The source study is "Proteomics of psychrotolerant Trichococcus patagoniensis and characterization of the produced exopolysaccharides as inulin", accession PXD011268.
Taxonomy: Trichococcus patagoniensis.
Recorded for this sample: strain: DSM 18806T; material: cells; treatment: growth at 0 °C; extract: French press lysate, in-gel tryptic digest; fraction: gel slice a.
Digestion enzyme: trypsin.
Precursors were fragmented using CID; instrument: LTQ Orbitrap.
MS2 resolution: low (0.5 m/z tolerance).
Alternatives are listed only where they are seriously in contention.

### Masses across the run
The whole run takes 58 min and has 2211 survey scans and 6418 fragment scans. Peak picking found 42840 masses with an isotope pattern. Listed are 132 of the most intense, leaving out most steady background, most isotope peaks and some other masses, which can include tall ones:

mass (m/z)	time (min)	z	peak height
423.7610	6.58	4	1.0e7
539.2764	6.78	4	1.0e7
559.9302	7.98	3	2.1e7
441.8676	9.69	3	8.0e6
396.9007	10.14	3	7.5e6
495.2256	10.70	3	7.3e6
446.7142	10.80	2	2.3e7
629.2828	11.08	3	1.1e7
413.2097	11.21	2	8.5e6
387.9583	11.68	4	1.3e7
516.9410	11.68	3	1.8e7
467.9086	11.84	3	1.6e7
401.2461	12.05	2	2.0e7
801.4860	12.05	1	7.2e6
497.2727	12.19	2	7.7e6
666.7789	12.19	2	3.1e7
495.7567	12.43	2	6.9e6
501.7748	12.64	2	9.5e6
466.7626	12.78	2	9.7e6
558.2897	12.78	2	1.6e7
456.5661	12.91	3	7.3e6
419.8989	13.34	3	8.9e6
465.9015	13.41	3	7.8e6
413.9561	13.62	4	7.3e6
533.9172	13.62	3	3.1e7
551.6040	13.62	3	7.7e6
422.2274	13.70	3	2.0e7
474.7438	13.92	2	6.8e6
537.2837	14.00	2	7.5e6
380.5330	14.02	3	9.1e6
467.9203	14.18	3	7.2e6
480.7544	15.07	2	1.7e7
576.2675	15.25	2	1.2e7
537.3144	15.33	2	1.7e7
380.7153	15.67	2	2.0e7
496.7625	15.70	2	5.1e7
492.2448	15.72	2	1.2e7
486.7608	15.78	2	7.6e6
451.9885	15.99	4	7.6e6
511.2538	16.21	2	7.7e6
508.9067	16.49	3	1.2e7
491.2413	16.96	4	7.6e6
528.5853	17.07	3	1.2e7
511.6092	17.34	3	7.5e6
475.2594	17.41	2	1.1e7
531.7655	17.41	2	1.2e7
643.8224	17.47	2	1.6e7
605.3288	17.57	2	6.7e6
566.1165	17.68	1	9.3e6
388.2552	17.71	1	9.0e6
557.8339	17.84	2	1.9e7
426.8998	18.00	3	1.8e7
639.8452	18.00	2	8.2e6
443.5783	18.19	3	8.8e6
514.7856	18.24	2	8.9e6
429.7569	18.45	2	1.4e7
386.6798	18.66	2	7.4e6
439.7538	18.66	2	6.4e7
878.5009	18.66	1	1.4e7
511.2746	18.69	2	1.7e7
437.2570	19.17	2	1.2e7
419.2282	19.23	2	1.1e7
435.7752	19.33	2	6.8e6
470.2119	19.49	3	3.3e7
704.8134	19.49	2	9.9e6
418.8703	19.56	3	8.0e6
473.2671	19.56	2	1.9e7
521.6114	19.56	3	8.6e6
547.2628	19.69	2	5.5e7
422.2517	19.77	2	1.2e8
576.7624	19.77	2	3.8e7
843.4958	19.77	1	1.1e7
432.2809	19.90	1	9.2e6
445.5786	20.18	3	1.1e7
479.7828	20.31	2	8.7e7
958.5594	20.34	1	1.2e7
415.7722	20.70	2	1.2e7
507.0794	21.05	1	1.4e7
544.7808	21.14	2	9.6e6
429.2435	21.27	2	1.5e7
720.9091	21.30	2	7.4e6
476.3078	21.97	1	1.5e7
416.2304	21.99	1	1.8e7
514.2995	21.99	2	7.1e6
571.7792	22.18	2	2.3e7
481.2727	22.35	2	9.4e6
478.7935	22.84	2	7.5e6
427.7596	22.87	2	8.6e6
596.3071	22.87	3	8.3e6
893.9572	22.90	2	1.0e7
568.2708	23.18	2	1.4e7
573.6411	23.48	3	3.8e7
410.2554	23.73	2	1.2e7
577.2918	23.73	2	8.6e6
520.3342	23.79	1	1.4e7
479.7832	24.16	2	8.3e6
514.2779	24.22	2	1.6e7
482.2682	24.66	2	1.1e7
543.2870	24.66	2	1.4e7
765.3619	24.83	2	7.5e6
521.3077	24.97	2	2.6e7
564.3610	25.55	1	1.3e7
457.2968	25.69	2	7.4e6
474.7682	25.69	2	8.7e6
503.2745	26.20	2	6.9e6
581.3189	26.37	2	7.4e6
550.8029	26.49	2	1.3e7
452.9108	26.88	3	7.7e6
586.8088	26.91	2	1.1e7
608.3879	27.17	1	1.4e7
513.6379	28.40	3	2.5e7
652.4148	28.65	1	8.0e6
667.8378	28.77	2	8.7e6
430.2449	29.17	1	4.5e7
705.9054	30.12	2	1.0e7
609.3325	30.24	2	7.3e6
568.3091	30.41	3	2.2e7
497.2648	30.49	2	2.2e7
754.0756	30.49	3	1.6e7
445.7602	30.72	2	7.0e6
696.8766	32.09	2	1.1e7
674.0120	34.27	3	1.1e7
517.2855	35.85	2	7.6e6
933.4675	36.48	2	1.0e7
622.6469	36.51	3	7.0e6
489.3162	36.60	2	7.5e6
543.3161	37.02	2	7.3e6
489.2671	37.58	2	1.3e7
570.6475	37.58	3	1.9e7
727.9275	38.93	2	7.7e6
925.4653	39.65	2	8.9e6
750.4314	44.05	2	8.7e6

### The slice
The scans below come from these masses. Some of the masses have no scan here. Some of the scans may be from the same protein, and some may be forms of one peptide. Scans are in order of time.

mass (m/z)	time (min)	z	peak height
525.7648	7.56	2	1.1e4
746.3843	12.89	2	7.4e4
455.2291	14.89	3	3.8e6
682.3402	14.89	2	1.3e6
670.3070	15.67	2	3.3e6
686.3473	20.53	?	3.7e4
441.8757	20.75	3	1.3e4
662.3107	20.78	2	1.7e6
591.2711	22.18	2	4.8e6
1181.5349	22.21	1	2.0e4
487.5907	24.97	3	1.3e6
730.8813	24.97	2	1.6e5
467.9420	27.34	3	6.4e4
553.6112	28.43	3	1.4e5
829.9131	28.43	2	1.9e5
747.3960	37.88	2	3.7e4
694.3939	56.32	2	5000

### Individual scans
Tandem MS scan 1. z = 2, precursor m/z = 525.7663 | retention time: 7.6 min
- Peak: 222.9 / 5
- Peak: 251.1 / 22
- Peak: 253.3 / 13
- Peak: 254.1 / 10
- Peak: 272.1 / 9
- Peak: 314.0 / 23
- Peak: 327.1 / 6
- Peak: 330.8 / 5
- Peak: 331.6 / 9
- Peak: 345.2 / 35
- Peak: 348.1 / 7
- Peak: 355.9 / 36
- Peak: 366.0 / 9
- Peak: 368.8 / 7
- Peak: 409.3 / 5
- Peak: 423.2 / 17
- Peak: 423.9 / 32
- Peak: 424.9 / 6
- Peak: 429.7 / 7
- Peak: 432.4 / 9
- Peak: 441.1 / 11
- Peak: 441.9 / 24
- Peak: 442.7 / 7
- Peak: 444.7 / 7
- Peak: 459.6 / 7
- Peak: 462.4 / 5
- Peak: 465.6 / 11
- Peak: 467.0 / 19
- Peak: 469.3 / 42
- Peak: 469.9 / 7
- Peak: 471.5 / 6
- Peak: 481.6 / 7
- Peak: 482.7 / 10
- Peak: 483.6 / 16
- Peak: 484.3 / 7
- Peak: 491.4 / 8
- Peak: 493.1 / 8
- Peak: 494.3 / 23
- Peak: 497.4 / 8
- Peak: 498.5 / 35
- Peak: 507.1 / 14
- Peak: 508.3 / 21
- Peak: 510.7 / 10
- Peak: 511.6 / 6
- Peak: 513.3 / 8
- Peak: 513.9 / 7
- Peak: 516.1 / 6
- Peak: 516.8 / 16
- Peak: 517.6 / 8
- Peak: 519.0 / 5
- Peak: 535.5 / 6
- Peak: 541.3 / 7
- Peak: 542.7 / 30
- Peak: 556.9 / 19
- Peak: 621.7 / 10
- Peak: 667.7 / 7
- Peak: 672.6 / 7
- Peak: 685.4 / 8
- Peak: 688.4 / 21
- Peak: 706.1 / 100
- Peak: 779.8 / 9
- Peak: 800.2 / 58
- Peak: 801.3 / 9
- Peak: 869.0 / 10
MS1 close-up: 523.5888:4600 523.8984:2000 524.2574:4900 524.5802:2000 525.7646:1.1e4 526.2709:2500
First choice: IHDQPDPTK
Probability: 99%
Could also be: none
Source protein: Ribonuclease R (rnr, A0A2T5IN73)
Assigned peaks: 251.1 is b2, 327.1 is y3-H2O, 345.2 is y3, 348.1 is b3-H2O, 366.0 is b3, 469.3 is y8(2+), 494.3 is b4, 516.8 is p-H2O(2+), 556.9 is y5, 685.4 is y6, 706.1 is b6, 800.2 is y7, 801.3 is y7 iso1

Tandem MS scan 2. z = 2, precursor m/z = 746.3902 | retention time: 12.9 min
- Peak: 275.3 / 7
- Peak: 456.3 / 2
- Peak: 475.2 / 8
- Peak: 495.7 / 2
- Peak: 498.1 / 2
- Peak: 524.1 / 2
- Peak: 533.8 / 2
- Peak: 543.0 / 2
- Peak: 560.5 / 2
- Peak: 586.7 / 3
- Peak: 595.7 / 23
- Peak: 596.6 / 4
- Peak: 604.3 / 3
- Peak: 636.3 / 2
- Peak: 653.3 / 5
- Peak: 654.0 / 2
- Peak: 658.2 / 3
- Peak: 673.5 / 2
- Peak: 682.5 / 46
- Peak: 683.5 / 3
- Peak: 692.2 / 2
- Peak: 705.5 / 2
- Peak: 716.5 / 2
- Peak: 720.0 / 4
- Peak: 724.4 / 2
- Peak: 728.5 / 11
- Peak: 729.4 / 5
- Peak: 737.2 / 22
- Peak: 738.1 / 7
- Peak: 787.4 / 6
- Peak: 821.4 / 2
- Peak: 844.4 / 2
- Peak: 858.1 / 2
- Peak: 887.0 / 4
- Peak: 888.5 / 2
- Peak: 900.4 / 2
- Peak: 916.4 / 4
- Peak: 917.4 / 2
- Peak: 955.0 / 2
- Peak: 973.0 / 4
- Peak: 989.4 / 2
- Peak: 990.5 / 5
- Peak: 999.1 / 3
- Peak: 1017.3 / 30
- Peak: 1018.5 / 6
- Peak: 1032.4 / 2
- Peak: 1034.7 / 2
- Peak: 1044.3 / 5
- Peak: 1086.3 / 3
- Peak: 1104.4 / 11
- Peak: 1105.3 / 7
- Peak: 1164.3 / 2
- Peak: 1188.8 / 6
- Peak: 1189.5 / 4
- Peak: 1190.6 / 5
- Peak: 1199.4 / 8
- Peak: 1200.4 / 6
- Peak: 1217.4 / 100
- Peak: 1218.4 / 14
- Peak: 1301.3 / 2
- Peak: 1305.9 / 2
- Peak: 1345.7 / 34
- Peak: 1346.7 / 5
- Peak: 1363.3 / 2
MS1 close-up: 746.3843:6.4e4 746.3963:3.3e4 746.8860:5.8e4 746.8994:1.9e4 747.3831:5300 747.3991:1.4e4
First choice: SVDAERETESLKK
Probability: 99%
Could also be: none
Source protein: Ribonuclease R (rnr, A0A2T5IN73)
Assigned peaks: 475.2 is y4, 595.7 is y10(2+), 604.3 is y5, 653.3 is y11(2+), 658.2 is b6, 737.2 is p-H2O(2+), 787.4 is b7, 989.4 is a9, 990.5 is y8, 1017.3 is b9, 1018.5 is b9 iso1, 1104.4 is b10, 1105.3 is b10 iso1, 1190.6 is y10, 1199.4 is b11-H2O, 1217.4 is b11, 1218.4 is b11 iso1, 1345.7 is b12, 1346.7 is b12 iso1

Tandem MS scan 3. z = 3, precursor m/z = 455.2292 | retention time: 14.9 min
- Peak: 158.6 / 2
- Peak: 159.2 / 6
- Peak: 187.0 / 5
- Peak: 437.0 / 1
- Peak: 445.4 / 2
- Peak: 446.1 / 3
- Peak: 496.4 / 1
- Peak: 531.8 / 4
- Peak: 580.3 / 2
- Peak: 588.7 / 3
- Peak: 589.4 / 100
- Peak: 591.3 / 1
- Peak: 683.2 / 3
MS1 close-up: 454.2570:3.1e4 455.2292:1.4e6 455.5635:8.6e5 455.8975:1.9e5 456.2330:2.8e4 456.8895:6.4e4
First choice: SVDAERETESLK
Probability: 90%
Could also be: none
Source protein: Ribonuclease R (rnr, A0A2T5IN73)
Assigned peaks: 159.2 is a2, 187.0 is b2, 531.8 is y9(2+), 589.4 is y10(2+)

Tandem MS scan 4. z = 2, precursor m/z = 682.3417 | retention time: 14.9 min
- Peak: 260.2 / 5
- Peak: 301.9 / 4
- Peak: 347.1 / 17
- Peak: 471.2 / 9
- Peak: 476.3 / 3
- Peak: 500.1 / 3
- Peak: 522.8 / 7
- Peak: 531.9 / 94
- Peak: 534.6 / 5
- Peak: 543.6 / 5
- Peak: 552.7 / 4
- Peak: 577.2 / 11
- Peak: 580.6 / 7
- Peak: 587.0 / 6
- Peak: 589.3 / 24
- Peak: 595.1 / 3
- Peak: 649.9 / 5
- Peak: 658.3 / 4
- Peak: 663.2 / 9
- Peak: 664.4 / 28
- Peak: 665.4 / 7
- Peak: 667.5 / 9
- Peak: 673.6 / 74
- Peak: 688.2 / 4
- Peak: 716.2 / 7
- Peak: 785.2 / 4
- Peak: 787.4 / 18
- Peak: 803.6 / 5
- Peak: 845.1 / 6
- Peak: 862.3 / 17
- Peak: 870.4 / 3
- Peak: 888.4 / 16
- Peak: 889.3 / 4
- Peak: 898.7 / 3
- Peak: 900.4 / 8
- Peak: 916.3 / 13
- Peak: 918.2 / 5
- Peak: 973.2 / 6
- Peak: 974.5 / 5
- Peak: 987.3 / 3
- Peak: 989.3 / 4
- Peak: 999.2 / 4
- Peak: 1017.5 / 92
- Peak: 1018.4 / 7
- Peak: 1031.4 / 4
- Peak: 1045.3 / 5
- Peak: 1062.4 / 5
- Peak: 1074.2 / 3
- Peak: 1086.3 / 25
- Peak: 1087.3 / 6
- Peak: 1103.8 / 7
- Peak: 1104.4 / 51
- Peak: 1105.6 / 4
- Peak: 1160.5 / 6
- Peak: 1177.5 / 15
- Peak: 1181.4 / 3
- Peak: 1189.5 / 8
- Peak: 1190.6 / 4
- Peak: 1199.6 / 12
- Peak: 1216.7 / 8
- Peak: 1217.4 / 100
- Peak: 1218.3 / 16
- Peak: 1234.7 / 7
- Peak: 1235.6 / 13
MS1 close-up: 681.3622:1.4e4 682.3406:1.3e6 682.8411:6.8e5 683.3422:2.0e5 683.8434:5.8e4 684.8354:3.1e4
Compared with scan 2, the neutral mass is about 128.10 Da lighter. The peaks in common include that scan's b6, b7, b9, b10 and b11. Moved by the same mass, divided by the ion's charge: that scan's y4 to 347.1 (y3 here), y5 to 476.3 (y4 here), y8 to 862.3 (y7 here), y10 to 1062.4 (y9 here), y10(2+) to 531.9 (y9(2+) here).
First choice: SVDAERETESLK
Probability: 99%
Could also be: none
Source protein: Ribonuclease R (rnr, A0A2T5IN73)
Assigned peaks: 260.2 is y2, 301.9 is b3, 347.1 is y3, 476.3 is y4, 531.9 is y9(2+), 577.2 is y5, 589.3 is y10(2+), 658.3 is b6, 673.6 is p-H2O(2+), 688.2 is y6-H2O, 787.4 is b7, 862.3 is y7, 870.4 is b8-H2O, 888.4 is b8, 889.3 is b8 iso1, 974.5 is y8-NH3, 999.2 is b9-H2O, 1017.5 is b9, 1018.4 is b9 iso1, 1062.4 is y9, 1086.3 is b10-H2O, 1104.4 is b10, 1105.6 is b10 iso1, 1160.5 is y10-NH3, 1177.5 is y10, 1189.5 is a11, 1199.6 is b11-H2O, 1217.4 is b11, 1218.3 is b11 iso1

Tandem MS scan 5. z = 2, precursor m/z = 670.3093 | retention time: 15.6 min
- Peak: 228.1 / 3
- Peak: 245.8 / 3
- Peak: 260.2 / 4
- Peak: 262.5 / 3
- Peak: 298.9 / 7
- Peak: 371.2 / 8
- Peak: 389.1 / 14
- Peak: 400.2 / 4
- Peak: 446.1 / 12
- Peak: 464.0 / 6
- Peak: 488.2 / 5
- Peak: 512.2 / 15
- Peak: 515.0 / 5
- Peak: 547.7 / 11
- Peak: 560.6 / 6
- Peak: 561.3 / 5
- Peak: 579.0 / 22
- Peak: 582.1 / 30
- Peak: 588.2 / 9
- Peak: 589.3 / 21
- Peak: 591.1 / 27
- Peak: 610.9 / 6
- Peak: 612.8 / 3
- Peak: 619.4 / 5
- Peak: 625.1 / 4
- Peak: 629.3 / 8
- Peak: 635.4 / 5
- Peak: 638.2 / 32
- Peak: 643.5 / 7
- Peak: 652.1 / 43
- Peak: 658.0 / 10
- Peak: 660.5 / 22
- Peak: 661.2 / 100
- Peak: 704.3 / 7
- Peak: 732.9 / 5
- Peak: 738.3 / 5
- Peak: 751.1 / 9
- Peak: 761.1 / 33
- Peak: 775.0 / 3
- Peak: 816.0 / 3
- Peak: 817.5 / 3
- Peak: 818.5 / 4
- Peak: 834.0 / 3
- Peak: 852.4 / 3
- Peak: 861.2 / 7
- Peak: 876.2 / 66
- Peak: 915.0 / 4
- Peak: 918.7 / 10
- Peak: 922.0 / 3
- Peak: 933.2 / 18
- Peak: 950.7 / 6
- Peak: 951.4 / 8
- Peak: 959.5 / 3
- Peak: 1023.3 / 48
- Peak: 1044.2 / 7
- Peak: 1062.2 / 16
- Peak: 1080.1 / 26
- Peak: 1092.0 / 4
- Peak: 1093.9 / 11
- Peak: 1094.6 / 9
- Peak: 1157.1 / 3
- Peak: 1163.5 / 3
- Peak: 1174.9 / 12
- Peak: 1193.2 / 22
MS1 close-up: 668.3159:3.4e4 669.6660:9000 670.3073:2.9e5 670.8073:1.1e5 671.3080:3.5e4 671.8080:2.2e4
First choice: TGSAM(+15.99)DGDTVELK
Probability: 99%
Could also be: none
Source protein: Ribonuclease R (rnr, A0A2T5IN73)
Assigned peaks: 228.1 is b3-H2O, 245.8 is b3, 260.2 is y2, 298.9 is b4-H2O, 389.1 is y3, 446.1 is b5-H2O, 464.0 is b5, 488.2 is y4, 512.2 is y9(2+), 547.7 is y10(2+), 579.0 is b6, 582.1 is y11-H2O(2+), 589.3 is y5, 591.1 is y11(2+), 661.2 is p-H2O(2+), 704.3 is y6, 732.9 is b8-H2O, 751.1 is b8, 761.1 is y7, 834.0 is b9-H2O, 876.2 is y8, 933.2 is b10-H2O, 951.4 is b10, 1023.3 is y9, 1062.2 is b11-H2O, 1080.1 is b11, 1094.6 is y10, 1163.5 is y11-H2O, 1193.2 is b12

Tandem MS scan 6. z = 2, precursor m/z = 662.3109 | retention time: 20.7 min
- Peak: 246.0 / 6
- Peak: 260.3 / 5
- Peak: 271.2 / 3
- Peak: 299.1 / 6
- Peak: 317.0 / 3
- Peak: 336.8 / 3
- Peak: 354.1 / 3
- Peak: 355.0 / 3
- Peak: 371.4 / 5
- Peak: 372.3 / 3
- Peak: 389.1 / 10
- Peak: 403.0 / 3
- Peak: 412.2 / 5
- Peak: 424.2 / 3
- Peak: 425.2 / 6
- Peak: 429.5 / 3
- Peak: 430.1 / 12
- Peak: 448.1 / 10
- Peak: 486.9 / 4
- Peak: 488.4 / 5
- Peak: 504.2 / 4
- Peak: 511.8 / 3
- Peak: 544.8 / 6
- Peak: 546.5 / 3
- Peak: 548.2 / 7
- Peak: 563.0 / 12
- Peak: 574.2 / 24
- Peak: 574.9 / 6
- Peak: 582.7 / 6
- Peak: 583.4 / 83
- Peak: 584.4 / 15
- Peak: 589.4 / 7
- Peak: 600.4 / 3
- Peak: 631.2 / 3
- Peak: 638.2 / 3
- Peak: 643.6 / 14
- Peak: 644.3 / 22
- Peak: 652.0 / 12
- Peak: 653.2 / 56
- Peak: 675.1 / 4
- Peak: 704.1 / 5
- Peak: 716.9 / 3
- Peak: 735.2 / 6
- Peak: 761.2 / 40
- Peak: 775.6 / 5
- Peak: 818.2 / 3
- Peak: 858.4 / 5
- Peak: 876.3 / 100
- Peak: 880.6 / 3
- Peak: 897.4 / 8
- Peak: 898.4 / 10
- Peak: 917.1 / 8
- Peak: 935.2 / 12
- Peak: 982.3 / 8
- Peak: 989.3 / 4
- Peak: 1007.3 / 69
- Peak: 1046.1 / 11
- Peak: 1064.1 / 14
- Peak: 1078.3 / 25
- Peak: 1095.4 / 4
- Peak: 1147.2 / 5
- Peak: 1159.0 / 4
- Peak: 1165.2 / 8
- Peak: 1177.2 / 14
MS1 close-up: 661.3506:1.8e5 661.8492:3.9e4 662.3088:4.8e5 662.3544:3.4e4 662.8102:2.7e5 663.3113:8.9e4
Compared with scan 5, this peptide measures about 16.00 Da lighter. Shared peaks include scan 5's b3, y3, y7 and y8. Shifted by that mass: that scan's b5 to 448.1, b6 to 563.0, b8 to 735.2, b10 to 935.2, b11 to 1064.1.
First choice: TGSAMDGDTVELK
Probability: 99%
Could also be: none
Source protein: Ribonuclease R (rnr, A0A2T5IN73)
Assigned peaks: 246.0 is b3, 299.1 is b4-H2O, 317.0 is b4, 389.1 is y3, 448.1 is b5, 563.0 is b6, 574.2 is y11-H2O(2+), 583.4 is y11(2+), 653.2 is p-H2O(2+), 735.2 is b8, 761.2 is y7, 818.2 is b9-H2O, 876.3 is y8, 917.1 is b10-H2O, 935.2 is b10, 989.3 is y9-H2O, 1007.3 is y9, 1046.1 is b11-H2O, 1064.1 is b11, 1078.3 is y10, 1177.2 is b12

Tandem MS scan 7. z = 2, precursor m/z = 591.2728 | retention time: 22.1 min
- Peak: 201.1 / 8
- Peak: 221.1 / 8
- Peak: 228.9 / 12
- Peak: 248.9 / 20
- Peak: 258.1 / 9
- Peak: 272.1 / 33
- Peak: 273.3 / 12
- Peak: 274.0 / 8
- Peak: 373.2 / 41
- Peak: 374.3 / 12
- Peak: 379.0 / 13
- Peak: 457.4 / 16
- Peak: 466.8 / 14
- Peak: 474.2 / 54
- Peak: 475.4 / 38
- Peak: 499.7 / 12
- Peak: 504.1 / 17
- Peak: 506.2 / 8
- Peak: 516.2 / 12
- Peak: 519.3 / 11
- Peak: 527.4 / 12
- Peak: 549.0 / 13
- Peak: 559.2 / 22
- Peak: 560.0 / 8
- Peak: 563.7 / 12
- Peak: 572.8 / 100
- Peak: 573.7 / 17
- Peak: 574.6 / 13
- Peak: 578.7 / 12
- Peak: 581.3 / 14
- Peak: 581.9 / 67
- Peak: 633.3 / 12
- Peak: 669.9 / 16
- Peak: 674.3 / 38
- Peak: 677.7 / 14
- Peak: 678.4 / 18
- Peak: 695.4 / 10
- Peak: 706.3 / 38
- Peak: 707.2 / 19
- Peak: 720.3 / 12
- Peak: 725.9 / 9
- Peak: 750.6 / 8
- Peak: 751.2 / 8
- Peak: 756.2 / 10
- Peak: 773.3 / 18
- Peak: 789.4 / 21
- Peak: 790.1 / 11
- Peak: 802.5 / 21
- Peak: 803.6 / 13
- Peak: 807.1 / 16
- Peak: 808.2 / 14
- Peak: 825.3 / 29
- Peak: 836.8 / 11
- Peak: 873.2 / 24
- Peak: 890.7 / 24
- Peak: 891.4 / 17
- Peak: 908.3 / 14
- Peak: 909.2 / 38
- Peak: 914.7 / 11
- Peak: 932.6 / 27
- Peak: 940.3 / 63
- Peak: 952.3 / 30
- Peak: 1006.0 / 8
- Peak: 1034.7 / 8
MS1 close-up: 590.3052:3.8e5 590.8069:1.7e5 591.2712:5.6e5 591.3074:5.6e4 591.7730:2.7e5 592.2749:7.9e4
First choice: GAIDFESDEAK
Probability: 98%
Could also be: none
Source protein: Ribonuclease R (rnr, A0A2T5IN73)
Assigned peaks: 201.1 is y2-NH3, 504.1 is b5, 527.4 is y9(2+), 549.0 is y5, 581.9 is p-H2O(2+), 633.3 is b6, 720.3 is b7, 825.3 is y7, 940.3 is y8

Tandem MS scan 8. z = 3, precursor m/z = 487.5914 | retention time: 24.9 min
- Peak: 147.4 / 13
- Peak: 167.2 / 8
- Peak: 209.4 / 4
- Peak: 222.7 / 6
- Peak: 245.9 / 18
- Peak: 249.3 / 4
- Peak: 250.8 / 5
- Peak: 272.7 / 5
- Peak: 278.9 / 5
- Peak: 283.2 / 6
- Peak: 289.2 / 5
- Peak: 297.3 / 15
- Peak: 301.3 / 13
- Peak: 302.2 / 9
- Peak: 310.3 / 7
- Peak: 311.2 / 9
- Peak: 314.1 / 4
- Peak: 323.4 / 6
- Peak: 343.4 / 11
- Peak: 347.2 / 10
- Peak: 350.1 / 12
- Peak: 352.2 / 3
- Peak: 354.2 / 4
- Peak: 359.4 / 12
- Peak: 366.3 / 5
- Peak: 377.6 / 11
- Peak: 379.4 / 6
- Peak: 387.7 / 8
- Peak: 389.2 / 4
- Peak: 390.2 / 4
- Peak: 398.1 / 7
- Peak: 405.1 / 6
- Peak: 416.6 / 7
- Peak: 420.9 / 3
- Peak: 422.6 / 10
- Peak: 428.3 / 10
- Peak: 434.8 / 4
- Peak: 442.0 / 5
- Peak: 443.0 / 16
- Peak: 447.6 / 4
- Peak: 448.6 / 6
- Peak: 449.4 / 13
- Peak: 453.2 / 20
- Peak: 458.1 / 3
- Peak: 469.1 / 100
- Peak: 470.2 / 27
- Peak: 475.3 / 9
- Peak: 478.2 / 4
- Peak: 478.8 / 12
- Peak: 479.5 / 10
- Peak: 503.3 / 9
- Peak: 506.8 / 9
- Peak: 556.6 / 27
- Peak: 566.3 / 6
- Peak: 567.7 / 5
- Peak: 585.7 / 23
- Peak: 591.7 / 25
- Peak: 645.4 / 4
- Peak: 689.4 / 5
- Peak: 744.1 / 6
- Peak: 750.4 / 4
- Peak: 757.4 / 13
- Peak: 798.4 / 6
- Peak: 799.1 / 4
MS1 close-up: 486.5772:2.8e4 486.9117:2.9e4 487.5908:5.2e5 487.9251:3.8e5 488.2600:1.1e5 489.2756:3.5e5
First choice: YDAVPVGHYGLAAK
Probability: 98%
Could also be: none
Source protein: Ribonuclease R (rnr, A0A2T5IN73)
Assigned peaks: 147.4 is y1, 350.1 is b3, 449.4 is b4, 506.8 is y10(2+), 556.6 is y11(2+), 645.4 is b6

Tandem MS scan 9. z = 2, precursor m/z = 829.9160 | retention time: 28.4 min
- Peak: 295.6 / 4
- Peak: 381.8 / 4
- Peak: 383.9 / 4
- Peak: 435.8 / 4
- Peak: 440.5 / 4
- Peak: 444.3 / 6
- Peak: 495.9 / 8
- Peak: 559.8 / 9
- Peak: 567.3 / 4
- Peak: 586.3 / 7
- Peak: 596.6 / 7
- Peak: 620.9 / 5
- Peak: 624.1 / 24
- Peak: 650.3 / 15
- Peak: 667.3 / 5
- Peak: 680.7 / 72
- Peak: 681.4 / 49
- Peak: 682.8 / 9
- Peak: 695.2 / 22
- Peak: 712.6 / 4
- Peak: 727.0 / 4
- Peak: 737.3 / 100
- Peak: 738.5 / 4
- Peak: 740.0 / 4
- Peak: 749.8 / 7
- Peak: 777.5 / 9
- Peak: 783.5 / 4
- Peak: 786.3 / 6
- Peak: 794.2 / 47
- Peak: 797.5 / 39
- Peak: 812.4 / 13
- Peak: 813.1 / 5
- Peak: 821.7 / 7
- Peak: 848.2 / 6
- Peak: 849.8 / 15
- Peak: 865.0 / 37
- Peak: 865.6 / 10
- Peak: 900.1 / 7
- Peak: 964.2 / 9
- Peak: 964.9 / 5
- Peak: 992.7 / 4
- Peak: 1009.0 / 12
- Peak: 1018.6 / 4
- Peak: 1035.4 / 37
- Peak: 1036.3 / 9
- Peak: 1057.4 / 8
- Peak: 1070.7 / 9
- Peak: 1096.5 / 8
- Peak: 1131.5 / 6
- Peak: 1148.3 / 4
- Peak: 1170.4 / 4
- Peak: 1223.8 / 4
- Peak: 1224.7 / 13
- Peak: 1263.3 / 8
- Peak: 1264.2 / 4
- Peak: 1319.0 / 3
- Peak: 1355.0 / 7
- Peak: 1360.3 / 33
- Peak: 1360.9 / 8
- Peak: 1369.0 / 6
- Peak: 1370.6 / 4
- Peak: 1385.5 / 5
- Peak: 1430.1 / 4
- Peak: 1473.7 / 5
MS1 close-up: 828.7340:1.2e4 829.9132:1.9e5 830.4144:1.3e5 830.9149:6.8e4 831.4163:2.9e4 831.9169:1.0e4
First choice: GQLPDIAVQSSQMER
Probability: 99%
Could also be: none
Source protein: Ribonuclease R (rnr, A0A2T5IN73)
Assigned peaks: 624.1 is b6, 650.3 is y5, 667.3 is a7, 680.7 is y12(2+), 695.2 is b7, 737.3 is y6 or y13(2+), 794.2 is b8, 848.2 is y7-NH3, 865.0 is y7, 964.2 is y8, 1035.4 is y9, 1036.3 is y9 iso1, 1096.5 is b11, 1131.5 is y10-NH3, 1148.3 is y10, 1224.7 is b12, 1263.3 is y11, 1264.2 is y11 iso1, 1360.3 is y12, 1473.7 is y13

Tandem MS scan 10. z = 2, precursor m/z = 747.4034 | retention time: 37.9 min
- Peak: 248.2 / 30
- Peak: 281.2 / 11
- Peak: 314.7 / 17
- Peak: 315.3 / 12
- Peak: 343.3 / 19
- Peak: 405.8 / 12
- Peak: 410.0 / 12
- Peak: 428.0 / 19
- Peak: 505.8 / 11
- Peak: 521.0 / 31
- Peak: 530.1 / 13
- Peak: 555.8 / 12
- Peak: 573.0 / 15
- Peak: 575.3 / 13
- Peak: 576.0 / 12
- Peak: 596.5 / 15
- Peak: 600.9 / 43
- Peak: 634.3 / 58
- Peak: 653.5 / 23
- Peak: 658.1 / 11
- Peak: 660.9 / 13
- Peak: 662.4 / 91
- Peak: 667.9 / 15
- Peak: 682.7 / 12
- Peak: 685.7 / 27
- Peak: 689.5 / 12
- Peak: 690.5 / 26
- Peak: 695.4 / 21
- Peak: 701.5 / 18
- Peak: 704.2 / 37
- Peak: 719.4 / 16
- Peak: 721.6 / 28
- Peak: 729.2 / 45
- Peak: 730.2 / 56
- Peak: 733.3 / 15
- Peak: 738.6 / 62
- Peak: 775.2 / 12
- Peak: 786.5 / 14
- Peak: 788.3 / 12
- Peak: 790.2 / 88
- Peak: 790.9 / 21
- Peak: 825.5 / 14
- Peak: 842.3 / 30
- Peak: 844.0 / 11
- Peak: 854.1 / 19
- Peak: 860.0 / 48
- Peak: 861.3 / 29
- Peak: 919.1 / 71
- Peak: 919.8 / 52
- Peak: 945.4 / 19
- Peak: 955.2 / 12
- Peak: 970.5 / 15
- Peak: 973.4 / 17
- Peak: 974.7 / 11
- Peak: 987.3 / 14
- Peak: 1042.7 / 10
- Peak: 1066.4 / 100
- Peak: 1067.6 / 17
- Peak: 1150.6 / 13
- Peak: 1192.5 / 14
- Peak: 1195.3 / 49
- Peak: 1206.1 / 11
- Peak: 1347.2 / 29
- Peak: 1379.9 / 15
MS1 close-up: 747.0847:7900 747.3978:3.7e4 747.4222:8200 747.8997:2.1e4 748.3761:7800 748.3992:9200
First choice: IGQEFEGVISSVTK
Probability: 99%
Could also be: none
Source protein: Ribonuclease R (rnr, A0A2T5IN73)
Assigned peaks: 248.2 is y2, 410.0 is b4-H2O, 428.0 is b4, 521.0 is y5, 575.3 is b5, 634.3 is y6, 662.4 is y12(2+), 704.2 is b6, 733.3 is y7, 738.6 is p-H2O(2+), 790.2 is y8, 842.3 is b8-H2O, 860.0 is b8, 919.1 is y9, 955.2 is b9-H2O, 973.4 is b9, 1066.4 is y10, 1195.3 is y11

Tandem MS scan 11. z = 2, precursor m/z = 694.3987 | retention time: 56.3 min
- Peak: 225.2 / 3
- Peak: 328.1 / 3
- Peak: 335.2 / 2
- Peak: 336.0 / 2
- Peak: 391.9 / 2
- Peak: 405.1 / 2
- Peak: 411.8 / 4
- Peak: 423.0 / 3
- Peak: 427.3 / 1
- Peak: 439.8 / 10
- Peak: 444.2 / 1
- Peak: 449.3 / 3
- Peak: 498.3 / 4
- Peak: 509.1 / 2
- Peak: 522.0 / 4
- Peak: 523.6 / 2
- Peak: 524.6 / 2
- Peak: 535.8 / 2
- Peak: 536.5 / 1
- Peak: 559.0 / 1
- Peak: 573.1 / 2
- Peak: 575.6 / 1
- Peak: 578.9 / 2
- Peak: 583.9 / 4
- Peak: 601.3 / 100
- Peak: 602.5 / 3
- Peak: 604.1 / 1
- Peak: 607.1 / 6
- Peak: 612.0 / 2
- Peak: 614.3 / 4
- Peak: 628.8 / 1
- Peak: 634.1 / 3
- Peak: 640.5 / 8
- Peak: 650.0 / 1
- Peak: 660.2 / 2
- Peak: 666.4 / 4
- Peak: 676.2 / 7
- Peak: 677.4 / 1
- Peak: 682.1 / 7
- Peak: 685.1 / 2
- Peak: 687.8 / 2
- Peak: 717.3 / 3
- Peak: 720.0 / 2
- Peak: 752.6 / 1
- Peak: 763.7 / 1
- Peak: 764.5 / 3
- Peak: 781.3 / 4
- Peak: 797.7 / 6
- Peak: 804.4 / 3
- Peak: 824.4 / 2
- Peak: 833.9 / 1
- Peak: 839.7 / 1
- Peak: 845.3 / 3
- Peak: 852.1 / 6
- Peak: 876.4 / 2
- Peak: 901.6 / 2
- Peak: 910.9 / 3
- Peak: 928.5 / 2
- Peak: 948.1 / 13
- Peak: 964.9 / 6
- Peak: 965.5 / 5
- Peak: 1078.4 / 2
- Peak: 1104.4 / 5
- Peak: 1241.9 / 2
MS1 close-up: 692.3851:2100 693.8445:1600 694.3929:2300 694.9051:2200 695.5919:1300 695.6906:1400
First choice: DAPGVDILAILYK
Probability: 99%
Could also be: none
Source protein: Ribonuclease R (rnr, A0A2T5IN73)
Assigned peaks: 423.0 is y3, 439.8 is b5, 601.3 is y11(2+), 607.1 is y5, 685.1 is p-H2O(2+), 781.3 is b8, 852.1 is b9, 948.1 is y8, 1104.4 is y10

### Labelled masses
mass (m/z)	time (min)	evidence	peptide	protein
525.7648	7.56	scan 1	IHDQPDPTK	rnr
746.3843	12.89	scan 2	SVDAERETESLKK	rnr
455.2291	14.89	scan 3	SVDAERETESLK	rnr
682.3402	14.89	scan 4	SVDAERETESLK	rnr
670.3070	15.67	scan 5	TGSAM(+15.99)DGDTVELK	rnr
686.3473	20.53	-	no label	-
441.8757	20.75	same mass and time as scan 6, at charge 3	TGSAMDGDTVELK	rnr
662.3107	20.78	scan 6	TGSAMDGDTVELK	rnr
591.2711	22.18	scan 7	GAIDFESDEAK	rnr
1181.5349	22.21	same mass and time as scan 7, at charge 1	GAIDFESDEAK	rnr
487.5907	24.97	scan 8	YDAVPVGHYGLAAK	rnr
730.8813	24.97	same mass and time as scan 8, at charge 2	YDAVPVGHYGLAAK	rnr
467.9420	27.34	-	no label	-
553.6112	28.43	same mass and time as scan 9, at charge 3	GQLPDIAVQSSQMER	rnr
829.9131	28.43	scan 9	GQLPDIAVQSSQMER	rnr
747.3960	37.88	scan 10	IGQEFEGVISSVTK	rnr
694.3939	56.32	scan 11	DAPGVDILAILYK	rnr

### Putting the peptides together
- Scans 1, 2, 3, 4, 5, 6, 7, 8, 9, 10 and 11: 9 peptides of Ribonuclease R (rnr, A0A2T5IN73). These scans cover residues 103-115, 219-231, 427-437, 487-495, 551-564, 603-617, 619-631 and 639-652 of its 788 residues.